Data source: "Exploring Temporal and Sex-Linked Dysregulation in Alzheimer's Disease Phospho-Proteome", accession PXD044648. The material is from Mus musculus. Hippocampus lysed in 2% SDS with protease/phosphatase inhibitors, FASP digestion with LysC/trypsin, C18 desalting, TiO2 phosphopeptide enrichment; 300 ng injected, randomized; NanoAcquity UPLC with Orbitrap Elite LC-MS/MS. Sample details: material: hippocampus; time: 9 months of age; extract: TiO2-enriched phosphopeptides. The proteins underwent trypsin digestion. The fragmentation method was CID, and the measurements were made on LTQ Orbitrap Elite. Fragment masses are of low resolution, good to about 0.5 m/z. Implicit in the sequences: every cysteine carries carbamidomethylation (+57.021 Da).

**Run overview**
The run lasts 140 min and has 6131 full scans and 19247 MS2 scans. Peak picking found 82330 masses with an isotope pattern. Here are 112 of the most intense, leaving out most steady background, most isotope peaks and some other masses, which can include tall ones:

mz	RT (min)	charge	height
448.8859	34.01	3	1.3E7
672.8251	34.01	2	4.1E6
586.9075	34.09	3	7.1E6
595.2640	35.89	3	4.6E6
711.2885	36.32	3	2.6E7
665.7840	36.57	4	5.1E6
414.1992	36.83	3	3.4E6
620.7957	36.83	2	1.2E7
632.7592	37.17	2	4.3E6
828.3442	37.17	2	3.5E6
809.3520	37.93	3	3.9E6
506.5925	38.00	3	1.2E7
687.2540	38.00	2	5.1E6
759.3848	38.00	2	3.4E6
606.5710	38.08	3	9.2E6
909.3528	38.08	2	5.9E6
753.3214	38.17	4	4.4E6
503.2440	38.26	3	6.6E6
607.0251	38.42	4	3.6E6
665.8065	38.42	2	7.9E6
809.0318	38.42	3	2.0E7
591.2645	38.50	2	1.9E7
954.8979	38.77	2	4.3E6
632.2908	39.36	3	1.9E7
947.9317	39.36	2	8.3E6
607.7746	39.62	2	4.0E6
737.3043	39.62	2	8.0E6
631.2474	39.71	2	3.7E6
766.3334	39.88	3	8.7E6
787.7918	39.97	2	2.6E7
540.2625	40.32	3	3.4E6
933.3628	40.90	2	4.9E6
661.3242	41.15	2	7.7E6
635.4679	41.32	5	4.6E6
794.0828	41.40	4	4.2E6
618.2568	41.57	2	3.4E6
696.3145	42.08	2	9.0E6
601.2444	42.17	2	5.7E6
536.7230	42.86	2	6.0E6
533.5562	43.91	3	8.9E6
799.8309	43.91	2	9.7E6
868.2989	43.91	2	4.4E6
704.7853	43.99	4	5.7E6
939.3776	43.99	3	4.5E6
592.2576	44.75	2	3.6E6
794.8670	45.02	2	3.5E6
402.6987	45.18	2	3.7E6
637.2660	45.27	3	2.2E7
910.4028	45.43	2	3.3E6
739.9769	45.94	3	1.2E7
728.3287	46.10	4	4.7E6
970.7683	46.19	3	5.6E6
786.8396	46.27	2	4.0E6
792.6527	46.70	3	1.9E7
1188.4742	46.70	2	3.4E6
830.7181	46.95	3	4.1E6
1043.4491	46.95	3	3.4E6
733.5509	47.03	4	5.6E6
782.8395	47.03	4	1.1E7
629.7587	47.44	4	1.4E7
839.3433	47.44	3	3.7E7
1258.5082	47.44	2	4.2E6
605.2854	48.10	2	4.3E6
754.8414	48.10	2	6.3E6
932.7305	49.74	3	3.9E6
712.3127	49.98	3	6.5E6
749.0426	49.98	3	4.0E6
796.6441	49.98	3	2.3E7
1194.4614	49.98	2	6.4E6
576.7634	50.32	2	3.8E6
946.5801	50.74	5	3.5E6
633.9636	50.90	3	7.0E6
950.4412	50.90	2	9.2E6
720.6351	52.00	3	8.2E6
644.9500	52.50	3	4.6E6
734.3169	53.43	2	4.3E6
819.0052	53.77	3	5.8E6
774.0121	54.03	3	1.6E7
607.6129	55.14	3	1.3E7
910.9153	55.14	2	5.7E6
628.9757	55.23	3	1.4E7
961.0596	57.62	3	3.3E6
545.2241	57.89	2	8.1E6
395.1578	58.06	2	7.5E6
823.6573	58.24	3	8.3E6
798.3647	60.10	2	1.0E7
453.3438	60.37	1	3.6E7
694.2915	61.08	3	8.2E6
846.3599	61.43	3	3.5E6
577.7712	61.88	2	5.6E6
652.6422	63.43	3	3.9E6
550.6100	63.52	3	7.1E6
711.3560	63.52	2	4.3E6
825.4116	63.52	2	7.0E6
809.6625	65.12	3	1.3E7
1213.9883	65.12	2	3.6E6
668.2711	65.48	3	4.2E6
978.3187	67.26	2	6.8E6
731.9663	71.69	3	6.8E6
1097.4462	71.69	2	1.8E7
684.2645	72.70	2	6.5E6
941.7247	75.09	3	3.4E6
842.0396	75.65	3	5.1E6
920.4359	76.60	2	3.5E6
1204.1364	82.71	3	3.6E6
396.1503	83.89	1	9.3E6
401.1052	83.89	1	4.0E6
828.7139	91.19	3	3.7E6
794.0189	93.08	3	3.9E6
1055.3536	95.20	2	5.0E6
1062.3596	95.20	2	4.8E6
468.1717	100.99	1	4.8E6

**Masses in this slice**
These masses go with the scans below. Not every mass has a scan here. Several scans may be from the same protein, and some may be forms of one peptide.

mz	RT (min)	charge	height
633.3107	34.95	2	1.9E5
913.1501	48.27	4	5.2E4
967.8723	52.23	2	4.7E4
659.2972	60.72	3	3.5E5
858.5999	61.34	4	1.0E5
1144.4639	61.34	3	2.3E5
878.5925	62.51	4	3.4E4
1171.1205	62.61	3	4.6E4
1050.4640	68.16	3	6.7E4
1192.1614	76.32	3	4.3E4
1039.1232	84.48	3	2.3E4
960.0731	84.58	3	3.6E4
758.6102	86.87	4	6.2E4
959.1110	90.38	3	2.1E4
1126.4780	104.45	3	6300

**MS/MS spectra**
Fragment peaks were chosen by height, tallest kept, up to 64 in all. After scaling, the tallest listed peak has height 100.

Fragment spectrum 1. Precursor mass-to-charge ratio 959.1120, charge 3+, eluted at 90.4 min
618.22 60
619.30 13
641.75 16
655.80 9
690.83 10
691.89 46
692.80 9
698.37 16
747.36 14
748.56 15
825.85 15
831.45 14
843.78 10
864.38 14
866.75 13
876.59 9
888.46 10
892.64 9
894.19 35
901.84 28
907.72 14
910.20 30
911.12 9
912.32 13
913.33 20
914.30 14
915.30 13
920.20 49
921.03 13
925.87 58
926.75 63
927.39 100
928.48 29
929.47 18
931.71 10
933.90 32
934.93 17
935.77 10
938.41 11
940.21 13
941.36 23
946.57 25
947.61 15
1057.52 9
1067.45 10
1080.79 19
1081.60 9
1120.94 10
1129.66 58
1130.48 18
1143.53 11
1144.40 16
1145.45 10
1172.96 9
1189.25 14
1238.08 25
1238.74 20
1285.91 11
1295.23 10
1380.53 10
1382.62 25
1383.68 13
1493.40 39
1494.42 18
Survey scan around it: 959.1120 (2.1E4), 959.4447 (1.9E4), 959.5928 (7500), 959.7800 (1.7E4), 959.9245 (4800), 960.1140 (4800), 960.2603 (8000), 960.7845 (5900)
Assigned peaks: 618.22 (y6), 927.39 (y9 +PVI), 1143.53 (y11 +SE), 1382.62 (y14 +PAA), 691.89 (y14++), 748.56 (y15++ +L), 1380.53 (b12), 690.83 (b12++), 1493.40 (b13 +L), 747.36 (b13++), 831.45 (b15++ +PA), 866.75 (b16++ +A), 1129.66 (b21++), 1144.40 (b10-H2O), 641.75 (b12-H3PO4++), 698.37 (b13-H3PO4++), 925.87 (b18-H3PO4++), 926.75 (prec-H3PO4+++), 619.30 (y6 M+1), 928.48 (y9 M+1), 1145.45 (b10-H2O M+1), 1383.68 (y14 M+1), 1494.42 (b13 M+1)
Peptide matches:
1. RGS[Phospho]GS[Phospho]VDETLFALPAASEPVIPSSAEK [favoured]
2. RGSGS[Phospho]VDET[Phospho]LFALPAASEPVIPSSAEK [outside chance]
3. RGS[Phospho]GSVDET[Phospho]LFALPAASEPVIPSSAEK [outside chance]
Positional isomers that this scan does not fully resolve.
From: Reticulon-4 (Rtn4, Q99P72)

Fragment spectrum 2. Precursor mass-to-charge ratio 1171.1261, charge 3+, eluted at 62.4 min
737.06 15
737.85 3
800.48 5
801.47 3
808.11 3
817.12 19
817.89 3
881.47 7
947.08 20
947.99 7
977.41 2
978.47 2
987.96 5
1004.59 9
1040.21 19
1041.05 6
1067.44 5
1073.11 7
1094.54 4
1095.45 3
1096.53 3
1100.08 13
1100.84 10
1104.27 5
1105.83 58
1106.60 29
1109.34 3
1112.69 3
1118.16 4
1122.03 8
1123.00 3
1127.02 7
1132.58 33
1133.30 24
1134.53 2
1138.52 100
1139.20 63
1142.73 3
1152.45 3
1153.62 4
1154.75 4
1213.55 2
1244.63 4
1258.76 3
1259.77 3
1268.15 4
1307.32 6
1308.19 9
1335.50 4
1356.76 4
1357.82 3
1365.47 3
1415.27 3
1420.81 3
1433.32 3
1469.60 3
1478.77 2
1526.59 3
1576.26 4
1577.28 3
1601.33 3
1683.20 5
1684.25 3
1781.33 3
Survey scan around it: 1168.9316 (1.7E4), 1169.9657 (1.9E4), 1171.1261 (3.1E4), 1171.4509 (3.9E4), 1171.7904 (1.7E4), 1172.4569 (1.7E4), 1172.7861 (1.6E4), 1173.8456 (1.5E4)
Assigned peaks: 977.41 (y9), 1133.30 (y10 +R), 817.12 (y14++), 881.47 (y15++ +E), 947.08 (y16++ +M), 1004.59 (y17++ +D), 1040.21 (y18++ +A), 1356.76 (y23++), 1478.77 (y25++ +ED), 800.48 (b7), 1576.26 (b27++), 1683.20 (b29++ +VD), 1335.50 (b12-H3PO4), 737.06 (y13++ or y19+++), 1100.08 (y28-H2O+++ or y28-NH3+++), 1105.83 (y28+++ or y29-H3PO4+++), 1138.52 (prec-H3PO4+++), 801.47 (b7 M+1)
Peptide matches:
1. VPTEEEDGS[Phospho]S[Phospho]LEADMECPNQRPTESSDVDK [probable]
From: Heat shock protein 105 kDa (Hsph1, Q61699)

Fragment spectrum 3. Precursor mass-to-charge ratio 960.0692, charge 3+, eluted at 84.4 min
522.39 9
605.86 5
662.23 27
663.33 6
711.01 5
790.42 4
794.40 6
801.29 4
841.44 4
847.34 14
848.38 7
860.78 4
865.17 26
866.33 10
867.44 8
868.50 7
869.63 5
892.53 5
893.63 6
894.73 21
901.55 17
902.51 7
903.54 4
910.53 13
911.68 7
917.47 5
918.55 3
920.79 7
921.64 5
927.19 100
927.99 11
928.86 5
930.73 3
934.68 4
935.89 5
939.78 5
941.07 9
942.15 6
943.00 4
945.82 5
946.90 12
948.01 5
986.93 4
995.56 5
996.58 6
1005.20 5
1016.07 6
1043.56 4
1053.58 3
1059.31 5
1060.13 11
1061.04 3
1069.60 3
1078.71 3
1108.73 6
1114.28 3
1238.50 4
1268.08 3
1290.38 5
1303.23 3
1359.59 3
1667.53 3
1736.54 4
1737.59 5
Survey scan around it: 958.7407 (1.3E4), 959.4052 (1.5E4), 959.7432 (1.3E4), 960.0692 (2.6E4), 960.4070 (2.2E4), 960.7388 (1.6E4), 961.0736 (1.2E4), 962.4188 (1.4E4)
Assigned peaks: no ion series assigned
Peptide matches: no peptide assigned

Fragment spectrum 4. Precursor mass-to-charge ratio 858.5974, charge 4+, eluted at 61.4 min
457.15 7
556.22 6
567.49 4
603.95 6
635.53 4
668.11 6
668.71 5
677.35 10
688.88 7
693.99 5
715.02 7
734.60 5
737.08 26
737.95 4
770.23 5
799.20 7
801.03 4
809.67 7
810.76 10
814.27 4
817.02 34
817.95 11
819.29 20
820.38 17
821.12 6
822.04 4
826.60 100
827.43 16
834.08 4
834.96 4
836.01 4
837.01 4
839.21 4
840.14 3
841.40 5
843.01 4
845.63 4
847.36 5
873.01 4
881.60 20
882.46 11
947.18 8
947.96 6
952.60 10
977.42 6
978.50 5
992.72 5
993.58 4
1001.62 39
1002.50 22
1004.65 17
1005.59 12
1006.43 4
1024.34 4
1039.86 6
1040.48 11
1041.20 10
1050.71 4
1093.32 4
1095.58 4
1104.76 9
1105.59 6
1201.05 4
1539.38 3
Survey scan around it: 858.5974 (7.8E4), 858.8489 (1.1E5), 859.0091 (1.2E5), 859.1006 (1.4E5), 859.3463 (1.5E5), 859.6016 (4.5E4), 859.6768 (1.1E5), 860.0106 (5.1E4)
Assigned peaks: 977.42 (y9), 817.02 (y14++), 881.60 (y15++ +E), 947.18 (y16++ +M), 1004.65 (y17++ +D), 1104.76 (y19++ +EA), 556.22 (b5), 1024.34 (b9), 677.35 (b12++ +SLE), 1093.32 (b10-H2O), 737.08 (y13++ or y19+++), 826.60 (y22-H3PO4+++ or b15-H2O++)
Peptide matches:
1. VPTEEEDGS[Phospho]SLEADMECPNQRPTESSDVDK [uncertain]
2. VPT[Phospho]EEEDGSSLEADMECPNQRPTESSDVDK [outside chance]
3. VPTEEEDGSS[Phospho]LEADMECPNQRPTESSDVDK [outside chance]
Positional isomers that this scan does not fully resolve.
From: Heat shock protein 105 kDa (Hsph1, Q61699)

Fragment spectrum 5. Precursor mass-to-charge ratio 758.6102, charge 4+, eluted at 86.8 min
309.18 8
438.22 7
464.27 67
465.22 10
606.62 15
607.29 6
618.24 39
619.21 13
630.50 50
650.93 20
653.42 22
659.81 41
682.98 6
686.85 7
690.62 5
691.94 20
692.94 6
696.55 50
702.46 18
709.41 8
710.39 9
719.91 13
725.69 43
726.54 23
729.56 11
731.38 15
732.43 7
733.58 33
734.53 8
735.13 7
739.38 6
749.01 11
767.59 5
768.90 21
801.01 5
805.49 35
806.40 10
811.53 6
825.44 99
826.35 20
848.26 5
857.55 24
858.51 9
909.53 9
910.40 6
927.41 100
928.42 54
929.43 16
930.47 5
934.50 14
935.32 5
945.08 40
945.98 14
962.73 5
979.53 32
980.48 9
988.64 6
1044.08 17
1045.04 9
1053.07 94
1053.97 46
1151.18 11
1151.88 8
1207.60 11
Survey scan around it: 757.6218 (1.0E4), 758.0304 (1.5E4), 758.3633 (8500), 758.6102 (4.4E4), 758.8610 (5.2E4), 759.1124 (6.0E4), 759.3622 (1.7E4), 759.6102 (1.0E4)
Assigned peaks: 618.24 (y6), 731.38 (y7 +I), 927.41 (y9 +PV), 464.27 (y9++), 691.94 (y14++), 857.55 (y17++ +FAL), 659.81 (b11++), 768.90 (b13++ +FA), 825.44 (b14++ +L), 945.08 (b17++ +PAA), 630.50 (b17+++), 988.64 (b18++ +S), 1053.07 (b19++ +E), 1151.18 (b21++ +PV), 682.98 (y14-H2O++), 739.38 (y15-H2O++), 719.91 (b13-H3PO4++), 979.53 (b18-H2O++), 1044.08 (b19-H2O++), 805.49 (b22+++ or b23-H3PO4+++), 909.53 (b16++ or y9-H2O), 619.21 (y6 M+1), 732.43 (y7 M+1), 928.42 (y9 M+1)
Peptide matches:
1. RRGS[Phospho]GS[Phospho]VDETLFALPAASEPVIPSSAEK [uncertain]
2. RRGSGS[Phospho]VDET[Phospho]LFALPAASEPVIPSSAEK [outside chance]
3. RRGS[Phospho]GSVDET[Phospho]LFALPAASEPVIPSSAEK [outside chance]
Positional isomers that this scan does not fully resolve.
From: Reticulon-4 (Rtn4, Q99P72)

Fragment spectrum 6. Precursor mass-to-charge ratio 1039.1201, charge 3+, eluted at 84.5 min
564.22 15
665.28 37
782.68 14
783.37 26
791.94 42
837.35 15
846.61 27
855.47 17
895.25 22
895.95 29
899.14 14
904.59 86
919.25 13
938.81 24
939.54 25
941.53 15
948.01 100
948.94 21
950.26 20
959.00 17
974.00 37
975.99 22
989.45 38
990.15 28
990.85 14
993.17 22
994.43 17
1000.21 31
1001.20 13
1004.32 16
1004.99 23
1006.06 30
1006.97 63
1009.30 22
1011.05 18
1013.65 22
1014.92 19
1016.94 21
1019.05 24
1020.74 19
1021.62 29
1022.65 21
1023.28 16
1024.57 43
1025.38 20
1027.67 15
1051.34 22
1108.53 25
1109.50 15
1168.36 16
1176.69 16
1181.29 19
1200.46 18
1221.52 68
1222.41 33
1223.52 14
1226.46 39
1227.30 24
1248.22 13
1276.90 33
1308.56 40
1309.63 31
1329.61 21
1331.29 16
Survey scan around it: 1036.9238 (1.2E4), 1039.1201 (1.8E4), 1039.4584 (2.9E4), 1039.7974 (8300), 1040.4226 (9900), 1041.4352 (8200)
Assigned peaks: 564.22 (y5), 665.28 (y6 +T), 1329.61 (y12), 791.94 (y14++ +PR), 904.59 (y17++ +PGA), 948.01 (y18++ +S), 1004.32 (y19++ +I), 1051.34 (b9), 1108.53 (b10 +G), 1221.52 (b11 +I), 1308.56 (b12 +S), 1226.46 (b23++), 1276.90 (b24++ +T), 1027.67 (b20-H3PO4++), 1109.50 (b10 M+1), 1222.41 (b11 M+1), 1309.63 (b12 M+1)
Peptide matches:
1. [Gln->pyro-Glu]-QVVEYYASQGISPGAPRPST[Phospho]PAMTPSPS[Phospho]P [outside chance]
2. [Gln->pyro-Glu]-QVVEYYASQGISPGAPRPST[Phospho]PAMTPS[Phospho]PSP [outside chance]
3. [Gln->pyro-Glu]-QVVEYYASQGISPGAPRPS[Phospho]TPAMTPSPS[Phospho]P [outside chance]
4. [Gln->pyro-Glu]-QVVEYYASQGISPGAPRPS[Phospho]TPAMTPS[Phospho]PSP [outside chance]
Positional isomers that this scan does not fully resolve.
From: Copine-6 (Cpne6, Q9Z140), if the peptide is right

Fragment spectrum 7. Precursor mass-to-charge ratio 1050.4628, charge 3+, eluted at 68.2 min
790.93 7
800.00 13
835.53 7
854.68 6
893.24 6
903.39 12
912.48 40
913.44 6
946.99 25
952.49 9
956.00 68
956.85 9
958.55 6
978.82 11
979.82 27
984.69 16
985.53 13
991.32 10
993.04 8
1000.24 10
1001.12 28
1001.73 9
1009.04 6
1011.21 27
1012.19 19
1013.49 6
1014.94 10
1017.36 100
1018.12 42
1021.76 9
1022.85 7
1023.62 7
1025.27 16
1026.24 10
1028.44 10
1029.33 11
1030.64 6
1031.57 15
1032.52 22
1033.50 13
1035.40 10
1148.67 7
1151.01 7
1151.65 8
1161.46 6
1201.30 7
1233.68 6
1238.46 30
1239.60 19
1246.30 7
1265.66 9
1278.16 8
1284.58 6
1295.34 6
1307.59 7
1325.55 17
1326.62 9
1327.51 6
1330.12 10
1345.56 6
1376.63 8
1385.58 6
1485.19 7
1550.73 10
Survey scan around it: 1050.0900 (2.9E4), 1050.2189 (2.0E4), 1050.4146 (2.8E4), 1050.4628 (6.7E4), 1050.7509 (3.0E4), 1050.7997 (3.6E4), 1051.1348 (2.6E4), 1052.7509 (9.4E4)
Assigned peaks: 1161.46 (y10), 1345.56 (y12 +PS), 800.00 (y14++ +PR), 912.48 (y17++ +PGA), 956.00 (y18++ +S), 1148.67 (y22++), 1265.66 (y24++ +YA), 1238.46 (b11), 1325.55 (b12 +S), 1550.73 (b15 +PGA), 1307.59 (b12-H2O), 1233.68 (b23-H2O++), 1017.36 (prec-H3PO4+++), 1239.60 (b11 M+1), 1326.62 (b12 M+1)
Peptide matches:
1. QVVEYYASQGISPGAPRPST[Phospho]PAM[Oxidation]TPSPS[Phospho]P picked at isotope +1 [outside chance]
2. QVVEYYASQGISPGAPRPS[Phospho]TPAM[Oxidation]TPSPS[Phospho]P picked at isotope +1 [outside chance]
3. QVVEYYASQGISPGAPRPST[Phospho]PAM[Oxidation]TPS[Phospho]PSP picked at isotope +1 [outside chance]
4. QVVEYYASQGISPGAPRPSTPAM[Oxidation]TPS[Phospho]PS[Phospho]P picked at isotope +1 [outside chance]
Positional isomers that this scan does not fully resolve.
From: Copine-6 (Cpne6, Q9Z140), if the peptide is right

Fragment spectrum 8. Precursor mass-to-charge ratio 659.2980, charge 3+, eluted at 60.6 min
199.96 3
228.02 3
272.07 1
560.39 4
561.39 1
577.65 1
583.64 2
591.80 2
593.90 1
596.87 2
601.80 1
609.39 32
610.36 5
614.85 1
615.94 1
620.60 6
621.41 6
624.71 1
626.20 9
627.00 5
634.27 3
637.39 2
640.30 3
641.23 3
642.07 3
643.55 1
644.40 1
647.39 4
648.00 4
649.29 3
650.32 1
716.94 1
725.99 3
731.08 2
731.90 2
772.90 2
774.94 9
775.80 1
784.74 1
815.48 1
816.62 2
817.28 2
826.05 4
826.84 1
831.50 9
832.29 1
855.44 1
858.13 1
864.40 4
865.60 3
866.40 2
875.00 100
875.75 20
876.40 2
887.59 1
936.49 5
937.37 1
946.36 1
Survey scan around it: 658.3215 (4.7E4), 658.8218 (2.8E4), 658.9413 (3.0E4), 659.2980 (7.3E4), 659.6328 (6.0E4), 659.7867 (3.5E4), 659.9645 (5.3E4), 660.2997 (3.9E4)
Assigned peaks: 648.00 (y12++), 774.94 (y14++ +SS[Phospho]), 831.50 (y15++ +L), 875.00 (y16++ +S), 228.02 (b2 +NI), 725.99 (y14-H3PO4++), 826.05 (y16-H3PO4++), 626.20 (b11-H2O++)
Peptide matches:
1. NISLSS[Phospho]EEEAEGLAGHPR [uncertain]
2. NISLS[Phospho]SEEEAEGLAGHPR [outside chance]
Positional isomers that this scan does not fully resolve.
From: Rab-like protein 6 (Rabl6, Q5U3K5)

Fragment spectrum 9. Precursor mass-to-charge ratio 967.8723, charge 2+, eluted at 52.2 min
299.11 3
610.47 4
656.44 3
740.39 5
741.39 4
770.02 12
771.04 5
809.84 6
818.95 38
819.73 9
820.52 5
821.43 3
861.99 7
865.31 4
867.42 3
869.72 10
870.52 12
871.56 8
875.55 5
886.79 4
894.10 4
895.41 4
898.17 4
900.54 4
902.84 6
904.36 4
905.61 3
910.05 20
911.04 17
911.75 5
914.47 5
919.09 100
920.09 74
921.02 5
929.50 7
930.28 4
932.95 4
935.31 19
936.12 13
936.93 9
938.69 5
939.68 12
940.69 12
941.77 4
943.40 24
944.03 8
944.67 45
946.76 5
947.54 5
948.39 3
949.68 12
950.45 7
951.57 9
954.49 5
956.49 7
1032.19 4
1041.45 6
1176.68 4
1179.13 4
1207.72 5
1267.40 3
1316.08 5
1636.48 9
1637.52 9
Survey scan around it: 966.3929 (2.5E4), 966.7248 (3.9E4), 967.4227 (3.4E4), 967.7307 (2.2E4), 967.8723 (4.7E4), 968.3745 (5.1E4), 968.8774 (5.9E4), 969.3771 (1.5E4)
Assigned peaks: 1041.45 (y9), 1636.48 (y14), 818.95 (y14++), 875.55 (y15++ +I), 299.11 (b3 +NAI), 943.40 (y9-H3PO4), 861.99 (y16-H3PO4++), 867.42 (b9-H3PO4), 947.54 (b9-H2O), 770.02 (y14-H3PO4++ or y13++), 919.09 (prec-H3PO4++), 1637.52 (y14 M+1)
Peptide matches:
1. NAIPS[Phospho]DSEADS[Phospho]DTEVPK [uncertain]
2. NAIPS[Phospho]DSEADSDT[Phospho]EVPK [outside chance]
3. NAIPSDS[Phospho]EADS[Phospho]DTEVPK [outside chance]
4. NAIPSDS[Phospho]EADSDT[Phospho]EVPK [outside chance]
Positional isomers that this scan does not fully resolve.
From: RNA polymerase-associated protein LEO1 (Leo1, Q5XJE5)

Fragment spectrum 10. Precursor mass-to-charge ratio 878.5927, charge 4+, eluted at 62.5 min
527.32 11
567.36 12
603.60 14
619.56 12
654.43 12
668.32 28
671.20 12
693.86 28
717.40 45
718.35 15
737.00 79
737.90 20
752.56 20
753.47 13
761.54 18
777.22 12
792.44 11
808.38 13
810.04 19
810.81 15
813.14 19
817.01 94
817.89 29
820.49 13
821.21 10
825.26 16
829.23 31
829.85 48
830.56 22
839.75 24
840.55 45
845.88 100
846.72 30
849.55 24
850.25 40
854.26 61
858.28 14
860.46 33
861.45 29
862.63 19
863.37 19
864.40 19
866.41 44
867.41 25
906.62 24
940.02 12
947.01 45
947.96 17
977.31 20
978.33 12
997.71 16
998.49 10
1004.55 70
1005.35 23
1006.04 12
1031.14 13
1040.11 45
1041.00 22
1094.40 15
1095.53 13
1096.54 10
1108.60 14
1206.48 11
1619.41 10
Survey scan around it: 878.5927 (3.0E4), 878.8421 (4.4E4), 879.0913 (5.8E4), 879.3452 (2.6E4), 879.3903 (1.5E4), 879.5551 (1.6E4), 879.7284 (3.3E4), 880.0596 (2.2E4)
Assigned peaks: 977.31 (y9), 567.36 (y10++ +R), 817.01 (y14++), 947.01 (y16++ +ME), 1004.55 (y17++ +D), 1040.11 (y18++ +A), 693.86 (y18+++), 717.40 (b12++), 1619.41 (b14 +AD), 863.37 (y8-NH3), 1206.48 (b11-H3PO4), 737.00 (y19+++ or y13++), 854.26 (prec-H3PO4++++), 978.33 (y9 M+1)
Peptide matches:
1. VPTEEEDGS[Phospho]S[Phospho]LEADMECPNQRPTESSDVDK [outside chance]
2. VPT[Phospho]EEEDGSS[Phospho]LEADMECPNQRPTESSDVDK [outside chance]
3. VPT[Phospho]EEEDGS[Phospho]SLEADMECPNQRPTESSDVDK [outside chance]
Positional isomers that this scan does not fully resolve.
From: Heat shock protein 105 kDa (Hsph1, Q61699)

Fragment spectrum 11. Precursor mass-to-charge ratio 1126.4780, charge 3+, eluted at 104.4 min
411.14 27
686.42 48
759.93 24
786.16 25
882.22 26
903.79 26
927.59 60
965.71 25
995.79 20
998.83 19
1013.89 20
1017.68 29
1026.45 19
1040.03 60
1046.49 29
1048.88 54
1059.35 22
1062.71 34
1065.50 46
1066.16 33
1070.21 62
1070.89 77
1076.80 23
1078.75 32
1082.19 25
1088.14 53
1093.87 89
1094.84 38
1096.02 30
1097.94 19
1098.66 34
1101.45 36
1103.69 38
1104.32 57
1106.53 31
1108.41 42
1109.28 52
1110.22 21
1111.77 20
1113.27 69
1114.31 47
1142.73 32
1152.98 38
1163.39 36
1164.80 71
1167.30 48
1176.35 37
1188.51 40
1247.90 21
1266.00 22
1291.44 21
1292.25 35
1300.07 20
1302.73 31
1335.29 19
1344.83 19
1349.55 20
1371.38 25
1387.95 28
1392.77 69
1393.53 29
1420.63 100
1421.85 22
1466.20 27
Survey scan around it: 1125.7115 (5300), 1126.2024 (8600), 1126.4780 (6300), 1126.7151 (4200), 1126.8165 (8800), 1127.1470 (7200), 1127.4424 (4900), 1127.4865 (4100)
Assigned peaks: 411.14 (y3 +S[Phospho]PK), 927.59 (y8), 1026.45 (y9 +V), 882.22 (y15++), 1059.35 (y18++ +EII), 1164.80 (y20++ +PI), 1247.90 (y21++ +S[Phospho]), 1349.55 (y23++ +DS), 1392.77 (y24++ +S), 1466.20 (y25++ +F), 1176.35 (b20++), 1420.63 (y13-H3PO4), 1300.07 (y23-H3PO4++), 1291.44 (b12-H3PO4 or y22++), 1371.38 (y12 or b12-H2O), 1093.87 (prec-H3PO4+++)
Peptide matches:
1. ESETFSDSS[Phospho]PIEIIDEFPTFVSAKDDS[Phospho]PK [probable]
2. ESETFSDS[Phospho]SPIEIIDEFPTFVSAKDDS[Phospho]PK [outside chance]
Positional isomers that this scan does not fully resolve.
From: Reticulon-4 (Rtn4, Q99P72)

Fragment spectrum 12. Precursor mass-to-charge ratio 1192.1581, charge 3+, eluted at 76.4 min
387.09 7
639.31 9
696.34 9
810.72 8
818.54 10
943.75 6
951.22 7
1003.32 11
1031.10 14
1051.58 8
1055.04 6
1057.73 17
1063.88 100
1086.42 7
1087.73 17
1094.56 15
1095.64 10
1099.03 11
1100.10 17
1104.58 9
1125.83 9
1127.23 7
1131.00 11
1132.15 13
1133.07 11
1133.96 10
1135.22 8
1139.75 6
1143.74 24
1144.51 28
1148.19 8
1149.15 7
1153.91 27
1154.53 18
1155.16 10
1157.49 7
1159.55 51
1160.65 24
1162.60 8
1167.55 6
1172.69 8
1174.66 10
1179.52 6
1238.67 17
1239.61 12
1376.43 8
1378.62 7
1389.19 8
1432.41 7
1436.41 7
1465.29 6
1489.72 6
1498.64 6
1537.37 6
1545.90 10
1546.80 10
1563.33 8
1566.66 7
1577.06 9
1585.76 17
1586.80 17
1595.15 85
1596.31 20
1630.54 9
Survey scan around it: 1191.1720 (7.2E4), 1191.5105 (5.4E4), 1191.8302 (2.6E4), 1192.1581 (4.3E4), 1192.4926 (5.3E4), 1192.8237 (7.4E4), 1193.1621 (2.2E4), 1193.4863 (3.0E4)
Assigned peaks: 696.34 (y12++), 1003.32 (y17++), 1238.67 (y21++), 1432.41 (y26++), 1595.15 (y31++), 1063.88 (y31+++), 1630.54 (y32++ +A), 1131.00 (y33+++ +M), 1154.53 (y34+++ +A), 387.09 (b4), 1144.51 (y10-NH3), 1172.69 (y20-H2O++), 1585.76 (y31-H2O++), 818.54 (y7 or y14++), 1031.10 (y30+++ or y31-H3PO4+++), 1545.90 (y31-H3PO4++ or y30++), 1159.55 (prec-H3PO4+++)
Peptide matches:
1. [Acetyl]-AAMAPGGGGSGSGVNPFLS[Phospho]DSDEDDDEVAATEDRR [uncertain]
2. [Acetyl]-AAMAPGGGGSGSGVNPFLSDS[Phospho]DEDDDEVAATEDRR [outside chance]
Positional isomers that this scan does not fully resolve.
From: RAB11-binding protein RELCH (Relch, Q148V7)

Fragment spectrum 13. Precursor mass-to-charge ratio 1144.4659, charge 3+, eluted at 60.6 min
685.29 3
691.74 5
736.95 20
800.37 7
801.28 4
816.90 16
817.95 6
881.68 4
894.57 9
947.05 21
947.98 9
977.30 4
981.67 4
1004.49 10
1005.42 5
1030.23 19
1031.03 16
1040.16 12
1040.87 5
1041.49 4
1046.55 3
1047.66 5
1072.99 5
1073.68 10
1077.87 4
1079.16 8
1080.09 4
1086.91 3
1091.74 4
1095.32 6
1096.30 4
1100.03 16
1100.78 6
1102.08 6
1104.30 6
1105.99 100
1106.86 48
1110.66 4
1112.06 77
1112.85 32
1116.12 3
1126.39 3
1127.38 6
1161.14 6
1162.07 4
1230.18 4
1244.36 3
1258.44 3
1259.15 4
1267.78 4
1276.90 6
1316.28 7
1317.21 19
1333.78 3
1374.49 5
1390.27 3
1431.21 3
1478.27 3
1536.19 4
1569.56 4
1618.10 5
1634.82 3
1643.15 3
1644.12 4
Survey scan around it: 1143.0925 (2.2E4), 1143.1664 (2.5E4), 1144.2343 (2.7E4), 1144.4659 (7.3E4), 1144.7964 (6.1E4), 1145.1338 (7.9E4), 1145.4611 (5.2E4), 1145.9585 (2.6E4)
Relative to scan 2, this peptide measures about 79.98 Da lighter. Shared peaks include scan 2's b7, y9, y14++, y16++, y17++ and y18++. Moved by the same mass, divided by the ion's charge: that scan's b27++ to 1536.19, b29++ to 1643.15.
Assigned peaks: 977.30 (y9), 816.90 (y14++), 947.05 (y16++ +ME), 1004.49 (y17++ +D), 1040.16 (y18++ +A), 1161.14 (y20++ +LE), 685.29 (b6), 800.37 (b7 +D), 1536.19 (b27++), 1643.15 (b29++ +VD), 736.95 (y13++ or y19+++), 1112.06 (prec-H3PO4+++), 801.28 (b7 M+1)
Peptide matches:
1. VPTEEEDGSS[Phospho]LEADMECPNQRPTESSDVDK [uncertain]
2. VPTEEEDGS[Phospho]SLEADMECPNQRPTESSDVDK [outside chance]
Positional isomers that this scan does not fully resolve.
From: Heat shock protein 105 kDa (Hsph1, Q61699)

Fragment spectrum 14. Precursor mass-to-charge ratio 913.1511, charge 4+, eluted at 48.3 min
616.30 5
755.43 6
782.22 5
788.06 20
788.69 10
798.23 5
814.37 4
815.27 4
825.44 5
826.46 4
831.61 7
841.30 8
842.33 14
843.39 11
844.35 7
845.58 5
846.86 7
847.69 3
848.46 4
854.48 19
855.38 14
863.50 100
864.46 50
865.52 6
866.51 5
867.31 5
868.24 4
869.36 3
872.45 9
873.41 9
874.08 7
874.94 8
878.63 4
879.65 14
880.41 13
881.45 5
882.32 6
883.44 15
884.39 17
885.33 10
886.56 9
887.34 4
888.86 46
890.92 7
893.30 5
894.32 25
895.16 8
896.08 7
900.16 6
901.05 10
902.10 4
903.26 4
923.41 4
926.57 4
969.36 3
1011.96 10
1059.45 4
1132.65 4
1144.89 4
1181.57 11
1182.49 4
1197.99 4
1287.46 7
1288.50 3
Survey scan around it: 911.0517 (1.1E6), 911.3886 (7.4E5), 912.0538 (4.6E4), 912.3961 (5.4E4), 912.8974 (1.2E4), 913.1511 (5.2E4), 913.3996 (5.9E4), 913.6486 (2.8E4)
Assigned peaks: 616.30 (y6), 873.41 (y8 +QE), 1059.45 (y10 +GE), 1181.57 (y22++), 788.06 (y22+++), 1287.46 (b13), 1011.96 (b29+++), 888.86 (prec-H3PO4++++), 1288.50 (b13 M+1)
Peptide matches:
1. AGAEEEEEKGEGAPGEEGKPDVQS[Phospho]VGEQEPTEAAK picked at isotope +1 [favoured]
From: Zinc finger CCCH domain-containing protein 18 (Zc3h18, Q0P678), if the peptide is right

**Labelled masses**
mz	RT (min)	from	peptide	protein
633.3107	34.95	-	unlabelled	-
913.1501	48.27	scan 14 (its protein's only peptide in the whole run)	AGAEEEEEKGEGAPGEEGKPDVQS[Phospho]VGEQEPTEAAK picked at isotope +1 (uncertain)	Zc3h18, if the peptide is right (rests on one peptide)
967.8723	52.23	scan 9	NAIPS[Phospho]DSEADS[Phospho]DTEVPK (site uncertain)	Leo1
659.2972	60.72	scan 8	NISLSS[Phospho]EEEAEGLAGHPR (site uncertain)	Rabl6
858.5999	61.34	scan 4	VPTEEEDGS[Phospho]SLEADMECPNQRPTESSDVDK (site uncertain)	Hsph1
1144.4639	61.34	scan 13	VPTEEEDGSS[Phospho]LEADMECPNQRPTESSDVDK (site uncertain)	Hsph1
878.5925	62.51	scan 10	VPTEEEDGS[Phospho]S[Phospho]LEADMECPNQRPTESSDVDK (site uncertain)	Hsph1
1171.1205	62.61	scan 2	VPTEEEDGS[Phospho]S[Phospho]LEADMECPNQRPTESSDVDK	Hsph1
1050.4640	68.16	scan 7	QVVEYYASQGISPGAPRPST[Phospho]PAM[Oxidation]TPSPS[Phospho]P picked at isotope +1 (only a guess)	Cpne6, if the peptide is right
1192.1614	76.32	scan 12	[Acetyl]-AAMAPGGGGSGSGVNPFLS[Phospho]DSDEDDDEVAATEDRR (site uncertain)	Relch
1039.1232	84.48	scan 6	[Gln->pyro-Glu]-QVVEYYASQGISPGAPRPST[Phospho]PAMTPSPS[Phospho]P (only a guess)	Cpne6, if the peptide is right
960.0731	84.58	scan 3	unlabelled	-
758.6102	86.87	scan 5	RRGS[Phospho]GS[Phospho]VDETLFALPAASEPVIPSSAEK (site uncertain)	Rtn4
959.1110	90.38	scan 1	RGS[Phospho]GS[Phospho]VDETLFALPAASEPVIPSSAEK (site uncertain)	Rtn4
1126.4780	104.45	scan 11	ESETFSDSS[Phospho]PIEIIDEFPTFVSAKDDS[Phospho]PK (site uncertain)	Rtn4

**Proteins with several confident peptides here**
- Scans 1, 5 and 11: 3 peptides of Reticulon-4 (Rtn4, Q99P72). These scans cover residues 162-189 and 831-859 of its 1162 residues.